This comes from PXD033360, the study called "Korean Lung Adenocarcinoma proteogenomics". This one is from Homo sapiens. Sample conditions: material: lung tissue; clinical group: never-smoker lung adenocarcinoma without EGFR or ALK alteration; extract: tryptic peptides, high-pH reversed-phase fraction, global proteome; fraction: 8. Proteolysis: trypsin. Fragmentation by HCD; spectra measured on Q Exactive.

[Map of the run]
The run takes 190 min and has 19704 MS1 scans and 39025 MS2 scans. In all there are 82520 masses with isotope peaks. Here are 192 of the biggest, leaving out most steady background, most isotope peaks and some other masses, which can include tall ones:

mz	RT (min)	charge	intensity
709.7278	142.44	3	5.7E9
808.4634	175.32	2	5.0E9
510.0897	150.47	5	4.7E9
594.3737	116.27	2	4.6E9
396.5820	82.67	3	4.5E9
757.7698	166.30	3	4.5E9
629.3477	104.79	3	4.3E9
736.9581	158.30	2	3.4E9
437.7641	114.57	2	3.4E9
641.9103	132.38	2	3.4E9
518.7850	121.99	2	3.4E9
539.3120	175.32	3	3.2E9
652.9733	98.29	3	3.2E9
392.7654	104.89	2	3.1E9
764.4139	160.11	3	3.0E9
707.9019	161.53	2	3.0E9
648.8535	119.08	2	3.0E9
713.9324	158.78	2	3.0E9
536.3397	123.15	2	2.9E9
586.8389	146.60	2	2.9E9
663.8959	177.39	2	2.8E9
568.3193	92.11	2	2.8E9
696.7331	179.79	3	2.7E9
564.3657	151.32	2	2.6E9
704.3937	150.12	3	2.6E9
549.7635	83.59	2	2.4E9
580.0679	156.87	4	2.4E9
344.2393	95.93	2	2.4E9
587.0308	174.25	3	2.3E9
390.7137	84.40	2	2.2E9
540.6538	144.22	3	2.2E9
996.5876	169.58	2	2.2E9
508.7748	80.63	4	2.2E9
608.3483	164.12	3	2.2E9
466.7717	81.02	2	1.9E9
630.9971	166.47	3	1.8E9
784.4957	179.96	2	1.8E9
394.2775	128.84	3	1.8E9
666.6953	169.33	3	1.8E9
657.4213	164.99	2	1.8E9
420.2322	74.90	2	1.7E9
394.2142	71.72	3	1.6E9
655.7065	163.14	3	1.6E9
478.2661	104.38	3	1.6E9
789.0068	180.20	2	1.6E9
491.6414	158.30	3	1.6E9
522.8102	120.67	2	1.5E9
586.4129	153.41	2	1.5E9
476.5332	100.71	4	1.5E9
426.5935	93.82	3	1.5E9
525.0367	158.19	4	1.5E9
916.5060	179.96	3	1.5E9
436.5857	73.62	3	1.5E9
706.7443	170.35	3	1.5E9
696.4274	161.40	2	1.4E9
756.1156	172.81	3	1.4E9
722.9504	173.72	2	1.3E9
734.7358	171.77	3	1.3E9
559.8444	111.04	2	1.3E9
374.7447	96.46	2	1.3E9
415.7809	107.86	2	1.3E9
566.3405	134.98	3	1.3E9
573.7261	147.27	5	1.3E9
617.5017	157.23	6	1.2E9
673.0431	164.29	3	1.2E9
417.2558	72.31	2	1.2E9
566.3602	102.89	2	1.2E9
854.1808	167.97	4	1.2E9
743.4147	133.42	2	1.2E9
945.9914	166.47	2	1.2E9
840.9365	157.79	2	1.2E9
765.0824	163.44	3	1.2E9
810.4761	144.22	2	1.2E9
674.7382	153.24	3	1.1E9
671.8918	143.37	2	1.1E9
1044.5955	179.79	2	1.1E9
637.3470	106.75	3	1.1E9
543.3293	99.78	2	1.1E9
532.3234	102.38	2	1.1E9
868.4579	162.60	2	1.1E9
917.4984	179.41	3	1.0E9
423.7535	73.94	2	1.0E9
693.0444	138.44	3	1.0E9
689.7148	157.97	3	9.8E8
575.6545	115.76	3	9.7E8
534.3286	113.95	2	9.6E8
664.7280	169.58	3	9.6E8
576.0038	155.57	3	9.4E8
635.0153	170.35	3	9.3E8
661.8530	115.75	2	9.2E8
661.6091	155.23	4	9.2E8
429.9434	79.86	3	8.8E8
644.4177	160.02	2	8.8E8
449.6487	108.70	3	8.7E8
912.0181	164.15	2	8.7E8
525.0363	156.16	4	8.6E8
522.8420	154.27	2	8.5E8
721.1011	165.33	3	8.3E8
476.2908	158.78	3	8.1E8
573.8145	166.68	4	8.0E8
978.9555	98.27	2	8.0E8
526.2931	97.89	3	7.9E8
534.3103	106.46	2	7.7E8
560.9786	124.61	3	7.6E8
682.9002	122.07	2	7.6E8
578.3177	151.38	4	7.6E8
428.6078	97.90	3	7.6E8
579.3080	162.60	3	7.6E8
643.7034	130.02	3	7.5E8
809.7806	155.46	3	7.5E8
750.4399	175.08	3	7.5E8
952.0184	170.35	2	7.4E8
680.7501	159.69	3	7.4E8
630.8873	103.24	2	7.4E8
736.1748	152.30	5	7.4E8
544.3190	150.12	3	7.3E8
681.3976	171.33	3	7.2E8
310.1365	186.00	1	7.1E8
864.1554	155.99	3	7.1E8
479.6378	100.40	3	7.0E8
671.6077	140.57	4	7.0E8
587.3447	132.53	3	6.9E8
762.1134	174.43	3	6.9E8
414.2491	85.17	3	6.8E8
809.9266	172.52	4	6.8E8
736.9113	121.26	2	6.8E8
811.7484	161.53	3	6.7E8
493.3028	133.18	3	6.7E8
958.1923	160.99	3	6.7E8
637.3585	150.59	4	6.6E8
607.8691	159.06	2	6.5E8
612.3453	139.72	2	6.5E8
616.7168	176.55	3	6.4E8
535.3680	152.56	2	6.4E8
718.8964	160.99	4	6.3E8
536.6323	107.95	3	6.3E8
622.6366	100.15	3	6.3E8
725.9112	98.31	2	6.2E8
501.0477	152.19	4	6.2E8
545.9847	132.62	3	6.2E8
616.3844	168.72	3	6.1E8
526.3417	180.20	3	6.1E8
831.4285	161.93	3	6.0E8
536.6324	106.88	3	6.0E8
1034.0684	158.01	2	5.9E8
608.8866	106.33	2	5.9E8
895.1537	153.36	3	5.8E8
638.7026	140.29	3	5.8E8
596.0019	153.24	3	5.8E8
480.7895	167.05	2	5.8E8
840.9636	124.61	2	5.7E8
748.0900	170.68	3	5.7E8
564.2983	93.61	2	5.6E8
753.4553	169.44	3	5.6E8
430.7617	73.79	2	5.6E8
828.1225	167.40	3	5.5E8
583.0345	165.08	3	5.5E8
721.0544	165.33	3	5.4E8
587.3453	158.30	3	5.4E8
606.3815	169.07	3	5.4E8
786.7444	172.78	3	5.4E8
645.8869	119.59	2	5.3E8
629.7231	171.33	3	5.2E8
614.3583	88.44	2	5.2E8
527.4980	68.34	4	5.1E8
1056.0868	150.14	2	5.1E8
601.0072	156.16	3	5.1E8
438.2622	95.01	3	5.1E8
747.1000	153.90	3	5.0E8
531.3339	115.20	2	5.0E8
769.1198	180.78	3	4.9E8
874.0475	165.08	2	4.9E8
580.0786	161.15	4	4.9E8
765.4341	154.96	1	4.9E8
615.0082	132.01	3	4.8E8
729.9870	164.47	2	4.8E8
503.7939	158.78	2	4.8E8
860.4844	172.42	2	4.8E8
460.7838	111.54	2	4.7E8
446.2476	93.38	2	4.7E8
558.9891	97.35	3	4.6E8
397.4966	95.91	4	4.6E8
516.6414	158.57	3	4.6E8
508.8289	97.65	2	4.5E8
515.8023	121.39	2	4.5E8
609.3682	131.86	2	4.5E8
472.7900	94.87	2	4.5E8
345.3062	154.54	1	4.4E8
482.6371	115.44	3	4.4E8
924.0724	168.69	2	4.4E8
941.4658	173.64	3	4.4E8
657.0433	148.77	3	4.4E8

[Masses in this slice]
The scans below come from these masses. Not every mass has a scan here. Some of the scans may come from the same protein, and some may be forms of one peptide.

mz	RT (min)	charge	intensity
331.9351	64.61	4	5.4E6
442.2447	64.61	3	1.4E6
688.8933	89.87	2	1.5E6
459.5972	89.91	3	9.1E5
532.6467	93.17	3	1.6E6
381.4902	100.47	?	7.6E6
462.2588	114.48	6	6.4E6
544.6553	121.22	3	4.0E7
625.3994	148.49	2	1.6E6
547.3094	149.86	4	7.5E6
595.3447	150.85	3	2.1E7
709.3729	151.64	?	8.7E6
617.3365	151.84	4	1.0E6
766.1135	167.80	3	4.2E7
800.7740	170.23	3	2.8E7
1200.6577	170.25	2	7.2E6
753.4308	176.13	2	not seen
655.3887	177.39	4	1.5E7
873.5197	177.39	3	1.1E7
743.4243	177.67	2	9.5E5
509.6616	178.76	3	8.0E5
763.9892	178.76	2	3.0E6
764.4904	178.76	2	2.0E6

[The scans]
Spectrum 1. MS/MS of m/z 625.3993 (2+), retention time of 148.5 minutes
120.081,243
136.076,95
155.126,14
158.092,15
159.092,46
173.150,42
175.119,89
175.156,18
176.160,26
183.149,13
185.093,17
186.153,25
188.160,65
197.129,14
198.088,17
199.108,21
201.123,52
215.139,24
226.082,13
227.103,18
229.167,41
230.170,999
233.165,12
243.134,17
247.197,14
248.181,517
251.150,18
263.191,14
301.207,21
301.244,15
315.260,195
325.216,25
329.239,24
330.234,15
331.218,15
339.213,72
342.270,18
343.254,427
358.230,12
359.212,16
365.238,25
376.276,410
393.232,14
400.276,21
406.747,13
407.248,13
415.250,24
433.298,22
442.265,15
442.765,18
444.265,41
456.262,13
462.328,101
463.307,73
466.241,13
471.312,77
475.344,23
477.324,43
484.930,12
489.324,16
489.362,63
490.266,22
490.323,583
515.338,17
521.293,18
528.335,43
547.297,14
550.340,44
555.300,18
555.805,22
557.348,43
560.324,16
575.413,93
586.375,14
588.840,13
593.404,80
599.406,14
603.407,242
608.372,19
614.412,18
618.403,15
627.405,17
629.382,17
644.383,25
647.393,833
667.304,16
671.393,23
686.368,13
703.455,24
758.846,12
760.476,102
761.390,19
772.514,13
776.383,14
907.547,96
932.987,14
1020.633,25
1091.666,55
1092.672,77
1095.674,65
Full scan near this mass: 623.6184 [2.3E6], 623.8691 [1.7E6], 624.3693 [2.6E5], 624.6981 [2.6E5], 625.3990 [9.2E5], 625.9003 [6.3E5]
First choice: (tmt)-LFIPSSK(tmt), probability 75% / (tmt)-IFIPSSK(tmt), probability 20%
The I/L forms fit the peaks equally well.
Peaks accounted for, assuming the first: 120.081 = imm(F); 185.093 = int(PS); 230.170 = tag ion; 315.260 = a1; 343.254 = b1; 376.276 = y1; 462.328 = a2; 463.307 = y2; 490.323 = b2; 550.340 = y3; 575.413 = a3; 603.407 = b3; 629.382 = y4-H2O; 647.393 = y4; 760.476 = y5; 907.547 = y6

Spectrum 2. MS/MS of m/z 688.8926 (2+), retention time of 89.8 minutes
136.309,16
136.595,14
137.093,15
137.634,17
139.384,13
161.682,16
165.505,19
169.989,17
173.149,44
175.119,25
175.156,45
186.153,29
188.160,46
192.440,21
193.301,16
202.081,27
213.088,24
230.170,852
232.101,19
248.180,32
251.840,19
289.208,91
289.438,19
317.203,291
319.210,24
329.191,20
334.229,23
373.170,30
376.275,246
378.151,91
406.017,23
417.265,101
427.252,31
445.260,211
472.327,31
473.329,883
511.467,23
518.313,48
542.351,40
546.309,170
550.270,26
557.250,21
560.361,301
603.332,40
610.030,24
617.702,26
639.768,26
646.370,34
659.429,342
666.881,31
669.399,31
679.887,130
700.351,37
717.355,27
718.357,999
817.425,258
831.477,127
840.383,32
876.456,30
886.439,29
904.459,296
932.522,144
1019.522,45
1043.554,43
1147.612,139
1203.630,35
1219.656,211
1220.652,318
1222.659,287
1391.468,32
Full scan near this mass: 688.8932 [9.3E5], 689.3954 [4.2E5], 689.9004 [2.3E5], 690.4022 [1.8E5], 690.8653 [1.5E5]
First choice: (tmt)-SQTGDVSPK(tmt), probability 99%
Peaks accounted for: 230.170 = tag ion; 289.208 = a1; 317.203 = b1; 373.170 = int(TGDV); 376.275 = y1; 417.265 = a2; 427.252 = b2-H2O; 445.260 = b2; 473.329 = y2; 518.313 = a3; 542.351 = y3-H2O; 546.309 = b3; 560.361 = y3; 603.332 = b4; 659.429 = y4; 679.887 = parent-H2O²⁺; 700.351 = b5-H2O; 718.357 = b5; 817.425 = b6; 831.477 = y6; 886.439 = b7-H2O; 904.459 = b7; 932.522 = y7; 1043.554 = y8-NH3

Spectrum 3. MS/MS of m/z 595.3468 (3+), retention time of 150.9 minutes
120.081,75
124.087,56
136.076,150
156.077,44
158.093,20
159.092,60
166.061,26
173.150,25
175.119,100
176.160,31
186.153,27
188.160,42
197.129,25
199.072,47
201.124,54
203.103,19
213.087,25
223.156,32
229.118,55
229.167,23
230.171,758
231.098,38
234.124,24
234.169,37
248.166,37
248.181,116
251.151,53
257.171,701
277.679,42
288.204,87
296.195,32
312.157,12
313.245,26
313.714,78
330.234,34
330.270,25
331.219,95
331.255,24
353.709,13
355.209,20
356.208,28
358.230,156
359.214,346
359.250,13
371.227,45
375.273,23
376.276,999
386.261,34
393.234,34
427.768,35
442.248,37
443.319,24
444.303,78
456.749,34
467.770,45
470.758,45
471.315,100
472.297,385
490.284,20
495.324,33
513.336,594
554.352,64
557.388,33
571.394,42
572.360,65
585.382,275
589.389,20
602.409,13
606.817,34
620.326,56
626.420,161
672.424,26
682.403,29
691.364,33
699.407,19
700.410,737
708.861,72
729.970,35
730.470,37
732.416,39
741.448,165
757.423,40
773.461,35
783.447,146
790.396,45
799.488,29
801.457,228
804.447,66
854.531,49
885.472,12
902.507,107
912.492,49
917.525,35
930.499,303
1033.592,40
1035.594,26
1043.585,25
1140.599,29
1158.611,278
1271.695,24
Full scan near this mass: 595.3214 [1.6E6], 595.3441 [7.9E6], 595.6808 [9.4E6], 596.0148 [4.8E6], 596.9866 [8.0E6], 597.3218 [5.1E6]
First choice: (tmt)-ELLDTELDLHK(tmt), probability 99%
Peaks accounted for: 201.124 = int(LD-CO); 203.103 = int(TE-CO); 213.087 = int(TE-H2O); 223.156 = int(LH-CO); 229.118 = int(LD); 230.171 = tag ion; 231.098 = int(TE); 251.151 = int(LH); 257.171 = y2²⁺; 313.714 = y3²⁺; 331.219 = a1; 359.214 = b1; 359.250 = y1-NH3; 371.227 = y4²⁺; 376.276 = y1; 427.768 = y5²⁺; 444.303 = a2; 472.297 = b2; 495.324 = y2-H2O; 513.336 = y2; 557.388 = a3; 585.382 = b3; 626.420 = y3; 682.403 = b4-H2O; 700.410 = b4; 741.448 = y4; 773.461 = a5; 783.447 = b5-H2O; 801.457 = b5; 854.531 = y5; 902.507 = a6; 912.492 = b6-H2O; 930.499 = b6; 1043.585 = b7; 1140.599 = b8-H2O; 1158.611 = b8; 1271.695 = b9

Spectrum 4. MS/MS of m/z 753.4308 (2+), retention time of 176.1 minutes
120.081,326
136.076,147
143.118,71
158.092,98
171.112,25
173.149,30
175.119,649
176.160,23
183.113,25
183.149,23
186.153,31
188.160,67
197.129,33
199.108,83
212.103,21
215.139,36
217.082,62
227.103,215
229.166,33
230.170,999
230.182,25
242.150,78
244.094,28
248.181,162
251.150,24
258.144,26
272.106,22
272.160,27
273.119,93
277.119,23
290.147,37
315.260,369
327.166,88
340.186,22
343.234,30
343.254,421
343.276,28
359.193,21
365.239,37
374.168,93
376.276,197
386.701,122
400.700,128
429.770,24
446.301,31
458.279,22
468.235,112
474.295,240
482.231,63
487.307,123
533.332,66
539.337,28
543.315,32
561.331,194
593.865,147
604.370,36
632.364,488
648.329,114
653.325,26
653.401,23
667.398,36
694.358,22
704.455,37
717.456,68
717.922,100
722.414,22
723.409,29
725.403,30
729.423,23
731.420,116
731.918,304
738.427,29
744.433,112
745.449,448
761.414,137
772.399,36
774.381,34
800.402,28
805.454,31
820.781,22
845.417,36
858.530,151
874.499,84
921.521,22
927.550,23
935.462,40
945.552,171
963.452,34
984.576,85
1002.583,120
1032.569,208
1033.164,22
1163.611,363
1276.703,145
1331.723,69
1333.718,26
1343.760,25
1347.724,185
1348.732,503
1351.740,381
First choice: (tmt)-LMSALLSGLTDR, probability 99%
Peaks accounted for: 143.118 = int(GL-CO); 158.092 = y1-NH3; 171.112 = int(GL); 175.119 = y1; 197.129 = int(LT-H2O); 215.139 = int(LT); 217.082 = int(TD); 230.170 = tag ion; 258.144 = int(LSG); 272.160 = int(SAL); 273.119 = y2-NH3; 290.147 = y2; 315.260 = a1; 343.254 = b1; 359.193 = int(SGLT); 374.168 = y3-NH3; 446.301 = a2; 474.295 = b2; 533.332 = a3; 543.315 = b3-H2O; 561.331 = b3; 604.370 = a4; 632.364 = b4; 648.329 = y6; 717.456 = a5; 744.433 = parent-H2O²⁺; 745.449 = b5; 761.414 = y7; 858.530 = b6; 874.499 = y8; 927.550 = b7-H2O; 984.576 = b8-H2O; 1002.583 = b8; 1032.569 = y10; 1163.611 = y11

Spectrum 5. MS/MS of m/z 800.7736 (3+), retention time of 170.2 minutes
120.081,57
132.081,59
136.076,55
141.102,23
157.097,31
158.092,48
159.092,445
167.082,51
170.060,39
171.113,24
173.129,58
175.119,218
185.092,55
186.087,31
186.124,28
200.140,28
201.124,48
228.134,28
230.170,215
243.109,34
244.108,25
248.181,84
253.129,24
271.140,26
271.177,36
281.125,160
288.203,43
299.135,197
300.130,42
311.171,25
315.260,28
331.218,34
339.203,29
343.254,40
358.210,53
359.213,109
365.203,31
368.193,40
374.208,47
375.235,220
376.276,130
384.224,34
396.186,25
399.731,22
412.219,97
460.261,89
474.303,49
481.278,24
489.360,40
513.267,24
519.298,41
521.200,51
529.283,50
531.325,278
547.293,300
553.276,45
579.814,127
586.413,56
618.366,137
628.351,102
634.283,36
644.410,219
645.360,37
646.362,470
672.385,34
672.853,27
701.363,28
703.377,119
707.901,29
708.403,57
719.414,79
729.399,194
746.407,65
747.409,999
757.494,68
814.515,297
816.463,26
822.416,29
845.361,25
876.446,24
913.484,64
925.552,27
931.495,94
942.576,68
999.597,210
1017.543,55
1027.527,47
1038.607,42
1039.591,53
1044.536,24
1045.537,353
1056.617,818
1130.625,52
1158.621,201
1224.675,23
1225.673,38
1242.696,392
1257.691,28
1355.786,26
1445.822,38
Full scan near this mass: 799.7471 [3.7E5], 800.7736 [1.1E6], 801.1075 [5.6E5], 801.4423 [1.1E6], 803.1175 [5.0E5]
First choice: (tmt)-ETSVTPSNLWGGQGLLGVSIR, probability 99%
Peaks accounted for: 157.097 = int(GV); 158.092 = y1-NH3; 159.092 = imm(W); 167.082 = int(PS-H2O); 171.113 = int(GL); 173.129 = int(VT-CO); 175.119 = y1; 185.092 = int(PS); 186.087 = int(GQ); 200.140 = int(NL-CO); 201.124 = int(VT); 228.134 = int(NL); 230.170 = tag ion; 243.109 = int(GGQ); 244.108 = int(WG); 271.177 = y2-NH3; 281.125 = int(PSN-H2O); 288.203 = y2; 299.135 = int(PSN); 300.130 = int(GGQG); 331.218 = a1; 358.210 = y3-NH3; 359.213 = b1; 375.235 = y3; 412.219 = int(PSNL); 460.261 = b2; 474.303 = y4; 519.298 = a3; 529.283 = b3-H2O; 531.325 = y5; 547.293 = b3; 618.366 = a4; 628.351 = b4-H2O; 644.410 = y6; 646.362 = b4; 719.414 = a5; 729.399 = b5-H2O; 747.409 = b5; 757.494 = y7; 814.515 = y8; 913.484 = b7-H2O; 925.552 = y9-NH3; 931.495 = b7; 942.576 = y9; 999.597 = y10; 1017.543 = a8; 1027.527 = b8-H2O; 1038.607 = y11-H2O; 1039.591 = y11-NH3; 1045.537 = b8; 1056.617 = y11; 1130.625 = a9; 1158.621 = b9; 1224.675 = y12-H2O; 1225.673 = y12-NH3; 1242.696 = y12; 1355.786 = y13

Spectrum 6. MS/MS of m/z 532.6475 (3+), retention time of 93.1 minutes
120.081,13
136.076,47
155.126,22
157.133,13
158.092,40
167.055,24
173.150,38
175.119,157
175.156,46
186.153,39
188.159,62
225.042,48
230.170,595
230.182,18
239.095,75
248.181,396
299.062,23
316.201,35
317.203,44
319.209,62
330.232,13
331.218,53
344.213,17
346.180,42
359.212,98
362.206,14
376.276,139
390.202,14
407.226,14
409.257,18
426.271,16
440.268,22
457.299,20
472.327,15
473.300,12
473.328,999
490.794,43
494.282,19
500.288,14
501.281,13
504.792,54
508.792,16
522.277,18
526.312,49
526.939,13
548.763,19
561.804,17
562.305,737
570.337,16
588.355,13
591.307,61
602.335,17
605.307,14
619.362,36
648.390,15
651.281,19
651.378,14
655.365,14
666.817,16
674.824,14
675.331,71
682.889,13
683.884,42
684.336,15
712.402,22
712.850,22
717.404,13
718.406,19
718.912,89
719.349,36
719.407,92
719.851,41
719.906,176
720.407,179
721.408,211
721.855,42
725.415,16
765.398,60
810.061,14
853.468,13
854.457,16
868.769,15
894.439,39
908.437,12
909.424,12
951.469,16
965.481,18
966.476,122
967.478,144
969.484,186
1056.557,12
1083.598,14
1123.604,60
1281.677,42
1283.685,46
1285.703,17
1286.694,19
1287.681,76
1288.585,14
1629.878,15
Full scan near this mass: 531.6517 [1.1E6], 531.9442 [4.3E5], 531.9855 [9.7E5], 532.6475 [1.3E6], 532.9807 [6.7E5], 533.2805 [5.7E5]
First choice: (tmt)-EYK(tmt)EDPK(tmt), probability 99%
Peaks accounted for: 136.076 = imm(Y); 230.170 = tag ion; 331.218 = a1; 359.212 = b1; 376.276 = y1; 440.268 = b3²⁺; 473.328 = y2; 494.282 = a2; 504.792 = b4²⁺; 522.277 = b2; 562.305 = b5²⁺; 588.355 = y3; 602.335 = int(K(tmt)ED); 619.362 = y6²⁺; 717.404 = y4; 765.398 = int(YK(tmt)ED); 1123.604 = b5

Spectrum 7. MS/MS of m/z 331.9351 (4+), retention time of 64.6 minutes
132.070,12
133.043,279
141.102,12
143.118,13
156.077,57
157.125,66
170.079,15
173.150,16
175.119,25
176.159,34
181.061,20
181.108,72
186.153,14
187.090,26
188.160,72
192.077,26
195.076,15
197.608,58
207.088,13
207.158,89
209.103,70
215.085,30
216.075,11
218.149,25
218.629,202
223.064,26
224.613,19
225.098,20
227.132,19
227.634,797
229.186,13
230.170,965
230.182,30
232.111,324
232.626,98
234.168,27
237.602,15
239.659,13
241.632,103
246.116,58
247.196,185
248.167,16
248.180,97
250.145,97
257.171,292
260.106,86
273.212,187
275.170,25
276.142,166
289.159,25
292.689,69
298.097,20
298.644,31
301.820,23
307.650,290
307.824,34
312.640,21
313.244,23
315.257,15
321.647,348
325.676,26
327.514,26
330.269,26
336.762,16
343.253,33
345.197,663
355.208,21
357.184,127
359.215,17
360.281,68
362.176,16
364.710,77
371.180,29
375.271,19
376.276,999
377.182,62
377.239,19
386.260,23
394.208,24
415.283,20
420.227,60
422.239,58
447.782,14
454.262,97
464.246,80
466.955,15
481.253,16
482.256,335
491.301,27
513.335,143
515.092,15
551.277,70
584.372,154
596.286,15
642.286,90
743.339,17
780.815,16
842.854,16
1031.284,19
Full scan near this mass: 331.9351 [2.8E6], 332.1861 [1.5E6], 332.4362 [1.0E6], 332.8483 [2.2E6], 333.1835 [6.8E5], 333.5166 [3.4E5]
First choice: (tmt)-DHC(cam)VAHK(tmt), probability 99%
Peaks accounted for: 133.043 = imm(C(cam)); 230.170 = tag ion; 232.626 = b2-H2O²⁺; 241.632 = b2²⁺; 257.171 = y2²⁺; 292.689 = y3²⁺; 312.640 = b3-H2O²⁺; 321.647 = b3²⁺; 327.514 = y6³⁺; 345.197 = b1; 362.176 = b4-H2O²⁺; 371.180 = b4²⁺; 376.276 = y1; 422.239 = y5²⁺; 454.262 = a2; 464.246 = b2-H2O; 482.256 = b2; 513.335 = y2; 584.372 = y3; 642.286 = b3

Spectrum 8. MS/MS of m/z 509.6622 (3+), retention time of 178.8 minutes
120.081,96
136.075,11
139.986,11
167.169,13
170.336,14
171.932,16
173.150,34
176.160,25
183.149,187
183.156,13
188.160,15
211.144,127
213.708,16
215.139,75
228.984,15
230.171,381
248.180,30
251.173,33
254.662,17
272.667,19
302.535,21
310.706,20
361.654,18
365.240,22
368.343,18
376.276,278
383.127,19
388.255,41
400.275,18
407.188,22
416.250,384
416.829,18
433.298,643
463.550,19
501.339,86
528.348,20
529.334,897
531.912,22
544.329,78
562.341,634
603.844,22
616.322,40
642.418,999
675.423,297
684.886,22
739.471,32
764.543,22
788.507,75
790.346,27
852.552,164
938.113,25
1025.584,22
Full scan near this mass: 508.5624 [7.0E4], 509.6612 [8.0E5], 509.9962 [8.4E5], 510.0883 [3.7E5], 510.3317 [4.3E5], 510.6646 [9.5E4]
First choice: (tmt)-WLIPLLEGK(tmt), probability 99%
Peaks accounted for: 183.149 = int(IP-CO); 211.144 = int(IP); 230.171 = tag ion; 272.667 = y3-H2O²⁺; 376.276 = y1; 388.255 = a1; 416.250 = b1; 433.298 = y2; 501.339 = a2; 529.334 = b2; 544.329 = y3-H2O; 562.341 = y3; 642.418 = b3; 675.423 = y4; 739.471 = b4; 788.507 = y5; 852.552 = b5

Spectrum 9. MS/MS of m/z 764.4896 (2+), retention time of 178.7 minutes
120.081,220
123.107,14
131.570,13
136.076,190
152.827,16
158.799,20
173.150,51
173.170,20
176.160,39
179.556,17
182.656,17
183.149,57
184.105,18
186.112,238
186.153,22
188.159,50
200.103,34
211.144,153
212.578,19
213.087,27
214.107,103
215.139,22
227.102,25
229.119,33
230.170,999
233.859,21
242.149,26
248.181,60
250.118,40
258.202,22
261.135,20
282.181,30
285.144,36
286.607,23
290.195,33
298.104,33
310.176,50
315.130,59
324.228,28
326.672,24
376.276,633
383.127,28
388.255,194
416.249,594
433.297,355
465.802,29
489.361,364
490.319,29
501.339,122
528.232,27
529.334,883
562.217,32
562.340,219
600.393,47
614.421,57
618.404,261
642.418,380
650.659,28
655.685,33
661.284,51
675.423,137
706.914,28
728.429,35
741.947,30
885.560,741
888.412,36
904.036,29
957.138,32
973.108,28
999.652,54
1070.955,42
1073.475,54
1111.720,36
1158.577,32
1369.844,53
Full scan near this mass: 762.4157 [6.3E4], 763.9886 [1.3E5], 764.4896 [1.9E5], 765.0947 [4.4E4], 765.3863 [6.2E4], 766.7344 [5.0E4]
First choice: (tmt)-WLIPLLEGK(tmt) via the M+1 peak, probability 99%
Peaks accounted for: 183.149 = int(IP-CO); 211.144 = int(IP); 230.170 = tag ion; 324.228 = int(LIP); 376.276 = y1; 388.255 = a1; 416.249 = b1; 433.297 = y2; 501.339 = a2; 529.334 = b2; 562.340 = y3; 614.421 = a3; 642.418 = b3; 675.423 = y4; 885.560 = y6; 1111.720 = y8

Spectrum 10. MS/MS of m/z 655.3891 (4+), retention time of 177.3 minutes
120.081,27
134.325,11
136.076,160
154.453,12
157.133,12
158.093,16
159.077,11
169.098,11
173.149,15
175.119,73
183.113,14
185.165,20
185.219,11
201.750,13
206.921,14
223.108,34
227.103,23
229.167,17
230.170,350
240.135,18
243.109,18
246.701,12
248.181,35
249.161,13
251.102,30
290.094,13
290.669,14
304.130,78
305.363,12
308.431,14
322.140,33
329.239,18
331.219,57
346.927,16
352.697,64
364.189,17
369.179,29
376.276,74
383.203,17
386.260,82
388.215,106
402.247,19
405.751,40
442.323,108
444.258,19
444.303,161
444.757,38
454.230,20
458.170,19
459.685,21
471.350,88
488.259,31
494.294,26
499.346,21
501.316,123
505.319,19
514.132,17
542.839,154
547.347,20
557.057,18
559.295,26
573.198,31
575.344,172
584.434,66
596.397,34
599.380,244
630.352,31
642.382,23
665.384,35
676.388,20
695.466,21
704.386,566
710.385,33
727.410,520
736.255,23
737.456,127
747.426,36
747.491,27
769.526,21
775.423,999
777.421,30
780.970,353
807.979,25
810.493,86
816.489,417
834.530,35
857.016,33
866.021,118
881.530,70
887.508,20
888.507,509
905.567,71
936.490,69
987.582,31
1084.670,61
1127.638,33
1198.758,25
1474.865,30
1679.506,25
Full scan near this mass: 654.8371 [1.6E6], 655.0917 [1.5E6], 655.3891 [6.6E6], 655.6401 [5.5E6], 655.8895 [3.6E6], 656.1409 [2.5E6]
First choice: (tmt)-TLMEALVASYLIK(tmt)PEVQVR, probability 99%
Peaks accounted for: 136.076 = imm(Y); 158.093 = y1-NH3; 159.077 = int(AS); 175.119 = y1; 223.108 = int(SY-CO); 227.103 = int(PE); 230.170 = tag ion; 251.102 = int(SY); 304.130 = int(ASY-H2O); 322.140 = int(ASY); 331.219 = b1; 364.189 = int(SYL); 402.247 = y3; 444.303 = b2; 454.230 = int(PEVQ); 471.350 = int(IK(tmt)); 501.316 = y4; 542.839 = y7²⁺; 547.347 = a3; 575.344 = b3; 584.434 = int(LIK(tmt)); 599.380 = y8²⁺; 630.352 = y5; 676.388 = a4; 704.386 = b4; 710.385 = y6-NH3; 727.410 = y6; 737.456 = y10²⁺; 747.426 = a5; 775.423 = b5; 780.970 = y11²⁺; 807.979 = y12-NH3²⁺; 816.489 = y12²⁺; 857.016 = y13-H2O²⁺; 866.021 = y13²⁺; 888.507 = b6; 987.582 = b7; 1084.670 = y7; 1127.638 = b9-H2O

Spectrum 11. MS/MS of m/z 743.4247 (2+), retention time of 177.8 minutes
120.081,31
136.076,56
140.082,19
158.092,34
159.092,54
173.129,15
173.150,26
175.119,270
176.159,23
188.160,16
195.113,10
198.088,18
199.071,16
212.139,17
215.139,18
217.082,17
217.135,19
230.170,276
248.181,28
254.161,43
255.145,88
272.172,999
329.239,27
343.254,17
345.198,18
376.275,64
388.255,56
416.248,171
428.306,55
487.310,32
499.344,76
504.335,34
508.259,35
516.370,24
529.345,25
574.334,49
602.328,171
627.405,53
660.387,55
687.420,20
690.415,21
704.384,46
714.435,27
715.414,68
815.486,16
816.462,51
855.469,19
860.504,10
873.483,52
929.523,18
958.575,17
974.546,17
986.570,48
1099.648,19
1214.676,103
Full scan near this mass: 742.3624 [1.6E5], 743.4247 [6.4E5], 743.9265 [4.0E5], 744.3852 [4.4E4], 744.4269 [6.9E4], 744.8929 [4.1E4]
First choice: (tmt)-WWITGILDPR, probability 99%
Peaks accounted for: 158.092 = y1-NH3; 159.092 = imm(W); 175.119 = y1; 215.139 = int(IT); 230.170 = tag ion; 254.161 = y2-H2O; 255.145 = y2-NH3; 272.172 = y2; 388.255 = a1; 416.248 = b1; 574.334 = a2; 602.328 = b2; 687.420 = a3; 715.414 = b3; 816.462 = b4; 855.469 = b5-H2O; 873.483 = b5; 958.575 = a6; 986.570 = b6; 1099.648 = b7; 1214.676 = b8

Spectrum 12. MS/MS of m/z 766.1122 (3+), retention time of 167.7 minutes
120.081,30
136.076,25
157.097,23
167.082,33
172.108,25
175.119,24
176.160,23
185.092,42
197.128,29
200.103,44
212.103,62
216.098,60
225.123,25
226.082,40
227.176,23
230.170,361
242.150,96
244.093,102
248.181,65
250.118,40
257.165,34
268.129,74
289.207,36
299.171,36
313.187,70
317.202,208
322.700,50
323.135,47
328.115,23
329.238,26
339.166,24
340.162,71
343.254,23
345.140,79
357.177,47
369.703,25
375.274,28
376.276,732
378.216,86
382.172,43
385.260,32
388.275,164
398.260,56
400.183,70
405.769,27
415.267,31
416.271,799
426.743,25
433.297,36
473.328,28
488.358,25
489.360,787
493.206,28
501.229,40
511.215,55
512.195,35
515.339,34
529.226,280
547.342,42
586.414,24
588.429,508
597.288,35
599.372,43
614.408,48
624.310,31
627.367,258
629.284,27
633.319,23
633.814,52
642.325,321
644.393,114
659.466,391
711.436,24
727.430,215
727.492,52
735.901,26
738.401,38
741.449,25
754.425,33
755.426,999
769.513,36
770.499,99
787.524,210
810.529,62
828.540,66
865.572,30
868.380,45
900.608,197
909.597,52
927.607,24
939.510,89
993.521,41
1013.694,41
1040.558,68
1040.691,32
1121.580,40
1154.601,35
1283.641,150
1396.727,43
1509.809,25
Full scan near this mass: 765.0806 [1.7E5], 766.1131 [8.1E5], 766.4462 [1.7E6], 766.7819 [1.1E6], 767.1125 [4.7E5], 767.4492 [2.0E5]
First choice: (tmt)-SVPNQPSTNEILQAVLK(tmt), probability 99%
Peaks accounted for: 157.097 = int(PS-CO); 167.082 = int(PS-H2O); 172.108 = int(QA-CO); 185.092 = int(PS); 197.128 = int(VP); 200.103 = int(QA); 212.103 = int(PN); 216.098 = int(TN); 226.082 = int(NE-H2O); 227.176 = int(IL); 230.170 = tag ion; 242.150 = int(LQ); 244.093 = int(NE); 289.207 = a1; 299.171 = int(QAV); 313.187 = int(LQA); 317.202 = b1; 339.166 = int(NEI-H2O); 340.162 = int(PNQ); 345.140 = int(TNE); 357.177 = int(NEI); 376.276 = y1; 388.275 = a2; 398.260 = b2-H2O; 400.183 = int(PSTN); 416.271 = b2; 489.360 = y2; 529.226 = int(PSTNE); 588.429 = y3; 599.372 = a4; 627.367 = b4; 659.466 = y4; 727.430 = a5; 738.401 = b5-NH3; 755.426 = b5; 770.499 = y5-NH3; 787.524 = y5; 900.608 = y6; 939.510 = b7; 1013.694 = y7; 1040.558 = b8; 1154.601 = b9; 1283.641 = b10; 1396.727 = b11; 1509.809 = b12

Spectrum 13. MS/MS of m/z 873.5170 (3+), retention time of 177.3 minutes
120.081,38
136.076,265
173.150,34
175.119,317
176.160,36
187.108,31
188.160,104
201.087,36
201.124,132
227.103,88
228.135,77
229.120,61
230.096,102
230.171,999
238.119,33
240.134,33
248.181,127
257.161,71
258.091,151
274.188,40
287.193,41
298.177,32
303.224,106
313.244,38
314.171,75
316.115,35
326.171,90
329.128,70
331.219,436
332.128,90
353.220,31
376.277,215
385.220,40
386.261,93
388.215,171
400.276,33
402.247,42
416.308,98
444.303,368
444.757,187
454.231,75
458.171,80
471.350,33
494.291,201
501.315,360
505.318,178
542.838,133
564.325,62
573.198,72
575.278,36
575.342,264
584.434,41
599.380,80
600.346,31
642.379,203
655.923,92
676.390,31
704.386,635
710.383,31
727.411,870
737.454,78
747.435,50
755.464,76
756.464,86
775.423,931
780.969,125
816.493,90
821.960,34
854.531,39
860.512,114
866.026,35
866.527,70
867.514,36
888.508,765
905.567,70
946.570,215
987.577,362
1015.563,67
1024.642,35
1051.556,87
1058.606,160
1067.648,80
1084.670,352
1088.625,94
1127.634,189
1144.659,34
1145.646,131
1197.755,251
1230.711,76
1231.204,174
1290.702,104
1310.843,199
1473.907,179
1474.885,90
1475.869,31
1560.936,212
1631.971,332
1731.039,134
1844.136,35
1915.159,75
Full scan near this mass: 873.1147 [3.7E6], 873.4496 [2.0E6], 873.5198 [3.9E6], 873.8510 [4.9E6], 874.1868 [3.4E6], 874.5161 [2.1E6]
Same neutral mass as scan 10, at another charge and at about the same time. The peaks in common include that scan's y6, y7, y7²⁺, y8²⁺, y10²⁺, y11²⁺, y12²⁺ and y13²⁺.
First choice: (tmt)-TLMEALVASYLIK(tmt)PEVQVR, probability 99%
Peaks accounted for: 136.076 = imm(Y); 175.119 = y1; 201.087 = int(EA); 201.124 = int(EV-CO); 227.103 = int(PE); 228.135 = int(VQ); 229.120 = int(EV); 230.171 = tag ion; 257.161 = y2-NH3; 274.188 = y2; 303.224 = a1; 314.171 = int(EAL); 326.171 = int(PEV); 331.219 = b1; 332.128 = int(MEA); 385.220 = y3-NH3; 402.247 = y3; 416.308 = a2; 444.303 = b2; 454.231 = int(PEVQ); 471.350 = int(IK(tmt)); 501.315 = y4; 542.838 = y7²⁺; 575.342 = b3; 584.434 = int(LIK(tmt)); 599.380 = y8²⁺; 655.923 = y9²⁺; 676.390 = a4; 704.386 = b4; 710.383 = y6-NH3; 727.411 = y6; 737.454 = y10²⁺; 775.423 = b5; 780.969 = y11²⁺; 816.493 = y12²⁺; 860.512 = a6; 866.026 = y13²⁺; 866.527 = y13²⁺ M+1; 867.514 = parent-H2O³⁺; 888.508 = b6; 946.570 = b13²⁺; 987.577 = b7; 1058.606 = b8; 1067.648 = y7-NH3; 1084.670 = y7; 1127.634 = b9-H2O; 1144.659 = y18²⁺; 1145.646 = b9; 1197.755 = y8; 1290.702 = b10-H2O; 1310.843 = y9; 1473.907 = y10; 1560.936 = y11; 1631.971 = y12; 1731.039 = y13; 1844.136 = y14; 1915.159 = y15

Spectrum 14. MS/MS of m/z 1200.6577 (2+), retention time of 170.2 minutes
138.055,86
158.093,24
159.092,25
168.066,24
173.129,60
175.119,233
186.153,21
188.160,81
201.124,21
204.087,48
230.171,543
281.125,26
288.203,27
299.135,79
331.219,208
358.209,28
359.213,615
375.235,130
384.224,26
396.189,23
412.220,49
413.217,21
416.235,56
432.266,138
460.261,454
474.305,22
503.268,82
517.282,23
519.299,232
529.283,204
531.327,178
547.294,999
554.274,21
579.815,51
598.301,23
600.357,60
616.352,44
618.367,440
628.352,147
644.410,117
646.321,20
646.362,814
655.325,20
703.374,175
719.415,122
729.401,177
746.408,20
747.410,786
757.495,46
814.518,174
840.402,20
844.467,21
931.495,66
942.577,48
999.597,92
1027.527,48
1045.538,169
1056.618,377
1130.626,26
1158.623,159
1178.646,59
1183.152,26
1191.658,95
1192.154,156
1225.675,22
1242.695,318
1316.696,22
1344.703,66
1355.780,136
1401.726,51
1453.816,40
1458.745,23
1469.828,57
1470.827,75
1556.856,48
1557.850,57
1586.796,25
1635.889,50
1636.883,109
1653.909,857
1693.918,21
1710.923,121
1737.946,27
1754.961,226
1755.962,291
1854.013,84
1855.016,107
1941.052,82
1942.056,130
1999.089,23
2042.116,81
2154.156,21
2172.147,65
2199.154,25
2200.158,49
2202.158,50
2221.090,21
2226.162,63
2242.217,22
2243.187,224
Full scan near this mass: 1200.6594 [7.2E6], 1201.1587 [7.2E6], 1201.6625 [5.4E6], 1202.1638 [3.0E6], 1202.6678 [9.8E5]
Same neutral mass as scan 5, in a different charge state and at about the same time. The peaks in common include scan 5's y6, y7, y8, y9, y10, y11, y12 and y13.
First choice: (tmt)-ETSVTPSNLWGGQGLLGVSIR, probability 99%
Peaks accounted for: 158.093 = y1-NH3; 159.092 = imm(W); 173.129 = int(VT-CO); 175.119 = y1; 201.124 = int(VT); 230.171 = tag ion; 281.125 = int(PSN-H2O); 288.203 = y2; 299.135 = int(PSN); 331.219 = a1; 358.209 = y3-NH3; 359.213 = b1; 375.235 = y3; 412.220 = int(PSNL); 432.266 = a2; 460.261 = b2; 474.305 = y4; 519.299 = a3; 529.283 = b3-H2O; 531.327 = y5; 547.294 = b3; 598.301 = int(PSNLW); 618.367 = a4; 628.352 = b4-H2O; 644.410 = y6; 646.362 = b4; 655.325 = int(PSNLWG); 719.415 = a5; 729.401 = b5-H2O; 747.410 = b5; 757.495 = y7; 814.518 = y8; 844.467 = b6; 931.495 = b7; 942.577 = y9; 999.597 = y10; 1027.527 = b8-H2O; 1045.538 = b8; 1056.618 = y11; 1130.626 = a9; 1158.623 = b9; 1191.658 = parent-H2O²⁺; 1192.154 = parent-NH3²⁺; 1225.675 = y12-NH3; 1242.695 = y12; 1344.703 = b10; 1355.780 = y13; 1401.726 = b11; 1458.745 = b12; 1469.828 = y14; 1470.827 = y14 M+1; 1556.856 = y15; 1557.850 = y15 M+1; 1586.796 = b13; 1635.889 = y16-H2O; 1636.883 = y16-NH3; 1653.909 = y16; 1737.946 = y17-NH3; 1754.961 = y17; 1755.962 = y17 M+1; 1854.013 = y18; 1855.016 = y18 M+1; 1941.052 = y19; 1942.056 = y19 M+1; 2042.116 = y20

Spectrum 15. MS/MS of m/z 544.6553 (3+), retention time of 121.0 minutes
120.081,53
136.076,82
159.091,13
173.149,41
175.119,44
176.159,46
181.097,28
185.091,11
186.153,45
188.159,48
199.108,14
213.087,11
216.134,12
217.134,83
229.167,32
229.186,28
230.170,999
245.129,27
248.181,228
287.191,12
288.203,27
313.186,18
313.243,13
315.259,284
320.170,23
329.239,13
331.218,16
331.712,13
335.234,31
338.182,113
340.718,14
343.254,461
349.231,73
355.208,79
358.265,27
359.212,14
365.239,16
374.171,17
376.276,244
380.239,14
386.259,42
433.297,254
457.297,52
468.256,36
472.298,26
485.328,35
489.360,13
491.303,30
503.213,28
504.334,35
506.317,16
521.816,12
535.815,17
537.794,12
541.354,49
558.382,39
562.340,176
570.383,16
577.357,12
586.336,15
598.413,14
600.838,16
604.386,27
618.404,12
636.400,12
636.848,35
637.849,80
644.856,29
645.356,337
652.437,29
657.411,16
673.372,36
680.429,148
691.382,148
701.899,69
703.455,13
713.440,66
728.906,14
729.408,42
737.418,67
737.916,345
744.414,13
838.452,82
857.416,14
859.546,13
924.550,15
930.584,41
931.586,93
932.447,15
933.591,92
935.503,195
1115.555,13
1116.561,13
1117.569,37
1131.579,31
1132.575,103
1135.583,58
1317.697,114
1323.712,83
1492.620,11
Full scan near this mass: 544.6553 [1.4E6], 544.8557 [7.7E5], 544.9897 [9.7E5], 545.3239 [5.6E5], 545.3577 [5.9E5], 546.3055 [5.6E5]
First choice: (tmt)-IPTRPFEEGK(tmt), probability 99%
Peaks accounted for: 120.081 = imm(F); 230.170 = tag ion; 315.259 = a1; 340.718 = b4-NH3²⁺; 343.254 = b1; 349.231 = b4²⁺; 355.208 = int(PTR); 358.265 = y1-H2O; 374.171 = int(PFE); 376.276 = y1; 433.297 = y2; 468.256 = y6²⁺; 503.213 = int(PFEE); 535.815 = b7²⁺; 537.794 = y7-NH3²⁺; 541.354 = b3; 562.340 = y3; 636.848 = y9-NH3²⁺; 645.356 = y9²⁺; 673.372 = y4-H2O; 680.429 = b4-NH3; 691.382 = y4; 838.452 = y5; 924.550 = b6-NH3; 935.503 = y6

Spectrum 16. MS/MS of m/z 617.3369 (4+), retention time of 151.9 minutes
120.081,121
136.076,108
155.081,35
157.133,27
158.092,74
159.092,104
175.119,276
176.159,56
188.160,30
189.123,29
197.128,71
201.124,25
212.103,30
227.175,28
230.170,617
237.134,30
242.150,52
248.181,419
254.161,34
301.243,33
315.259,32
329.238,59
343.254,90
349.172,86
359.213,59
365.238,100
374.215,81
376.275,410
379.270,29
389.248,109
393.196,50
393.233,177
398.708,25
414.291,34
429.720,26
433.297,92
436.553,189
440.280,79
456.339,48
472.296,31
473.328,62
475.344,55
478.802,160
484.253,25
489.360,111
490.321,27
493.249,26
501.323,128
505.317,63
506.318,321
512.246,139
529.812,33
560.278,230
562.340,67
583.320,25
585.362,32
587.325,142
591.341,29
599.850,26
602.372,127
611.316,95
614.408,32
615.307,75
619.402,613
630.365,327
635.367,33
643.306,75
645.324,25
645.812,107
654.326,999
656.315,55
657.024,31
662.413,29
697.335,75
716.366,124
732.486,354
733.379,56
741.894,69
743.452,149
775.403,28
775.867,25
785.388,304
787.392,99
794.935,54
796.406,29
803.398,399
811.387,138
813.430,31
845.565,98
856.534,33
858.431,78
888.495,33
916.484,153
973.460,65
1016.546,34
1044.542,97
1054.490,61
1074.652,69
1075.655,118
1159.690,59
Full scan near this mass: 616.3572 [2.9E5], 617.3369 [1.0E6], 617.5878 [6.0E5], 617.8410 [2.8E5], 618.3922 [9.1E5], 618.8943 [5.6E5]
First choice: (tmt)-YLLLLAAGDPREEVHGEAQR, probability 99%
Peaks accounted for: 136.076 = imm(Y); 158.092 = y1-NH3; 175.119 = y1; 230.170 = tag ion; 349.172 = y6²⁺; 365.238 = a1; 374.215 = y3; 393.233 = b1; 398.708 = y7²⁺; 436.553 = y11³⁺; 506.318 = b2; 512.246 = int(PREE); 560.278 = y5; 611.316 = int(PREEV); 619.402 = b3; 645.324 = y11-H2O²⁺; 645.812 = y11-NH3²⁺; 654.326 = y11²⁺; 697.335 = y6; 732.486 = b4; 775.867 = y14²⁺; 796.406 = y7; 811.387 = y15²⁺; 845.565 = b5; 1054.490 = y9; 1159.690 = b9

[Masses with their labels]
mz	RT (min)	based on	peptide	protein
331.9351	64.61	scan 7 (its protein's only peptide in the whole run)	(tmt)-DHC(cam)VAHK(tmt)	UQCRH (or a close relative) (rests on one peptide)
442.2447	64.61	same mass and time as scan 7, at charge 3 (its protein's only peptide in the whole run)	(tmt)-DHC(cam)VAHK(tmt)	UQCRH (or a close relative) (rests on one peptide)
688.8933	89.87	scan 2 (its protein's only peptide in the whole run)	(tmt)-SQTGDVSPK(tmt)	ASAP1 (rests on one peptide)
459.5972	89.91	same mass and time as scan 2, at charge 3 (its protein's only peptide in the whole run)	(tmt)-SQTGDVSPK(tmt)	ASAP1 (rests on one peptide)
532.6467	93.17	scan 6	(tmt)-EYK(tmt)EDPK(tmt)	ECPAS (or a close relative)
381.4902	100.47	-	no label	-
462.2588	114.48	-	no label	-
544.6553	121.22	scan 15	(tmt)-IPTRPFEEGK(tmt)	GORASP2
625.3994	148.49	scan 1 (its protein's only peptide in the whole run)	(tmt)-LFIPSSK(tmt) (I or L uncertain)	SMG1 (or a close relative) (rests on one peptide)
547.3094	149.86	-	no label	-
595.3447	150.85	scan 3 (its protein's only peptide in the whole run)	(tmt)-ELLDTELDLHK(tmt)	RBM27 (rests on one peptide)
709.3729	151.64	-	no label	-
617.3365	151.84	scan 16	(tmt)-YLLLLAAGDPREEVHGEAQR	ECPAS
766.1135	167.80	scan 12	(tmt)-SVPNQPSTNEILQAVLK(tmt)	ECPAS
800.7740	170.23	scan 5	(tmt)-ETSVTPSNLWGGQGLLGVSIR	GORASP2
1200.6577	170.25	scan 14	(tmt)-ETSVTPSNLWGGQGLLGVSIR	GORASP2
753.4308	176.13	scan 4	(tmt)-LMSALLSGLTDR	ECPAS
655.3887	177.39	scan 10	(tmt)-TLMEALVASYLIK(tmt)PEVQVR	ECPAS
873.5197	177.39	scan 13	(tmt)-TLMEALVASYLIK(tmt)PEVQVR	ECPAS
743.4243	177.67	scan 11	(tmt)-WWITGILDPR	ACAD10
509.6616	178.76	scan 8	(tmt)-WLIPLLEGK(tmt)	ACAD10
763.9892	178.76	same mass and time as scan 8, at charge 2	(tmt)-WLIPLLEGK(tmt)	ACAD10
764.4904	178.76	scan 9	(tmt)-WLIPLLEGK(tmt) via the M+1 peak	ACAD10

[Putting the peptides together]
- Scans 4, 6, 10, 12, 13 and 16: 5 peptides of Proteasome adapter and scaffold protein ECM29 (ECPAS, Q5VYK3). These scans cover residues 408-414, 479-497, 517-536, 1401-1412 and 1606-1622 of its 1845 residues. 1 of the peptides could also come from a close relative.
- Scans 5, 14 and 15: 2 peptides of Golgi reassembly-stacking protein 2 (GORASP2, Q9H8Y8). These scans cover residues 81-101 and 202-211 of its 452 residues.
- Scans 8, 9 and 11: 2 peptides of Acyl-CoA dehydrogenase family member 10 (ACAD10, Q6JQN1). These scans cover residues 779-787 and 825-834 of its 1059 residues.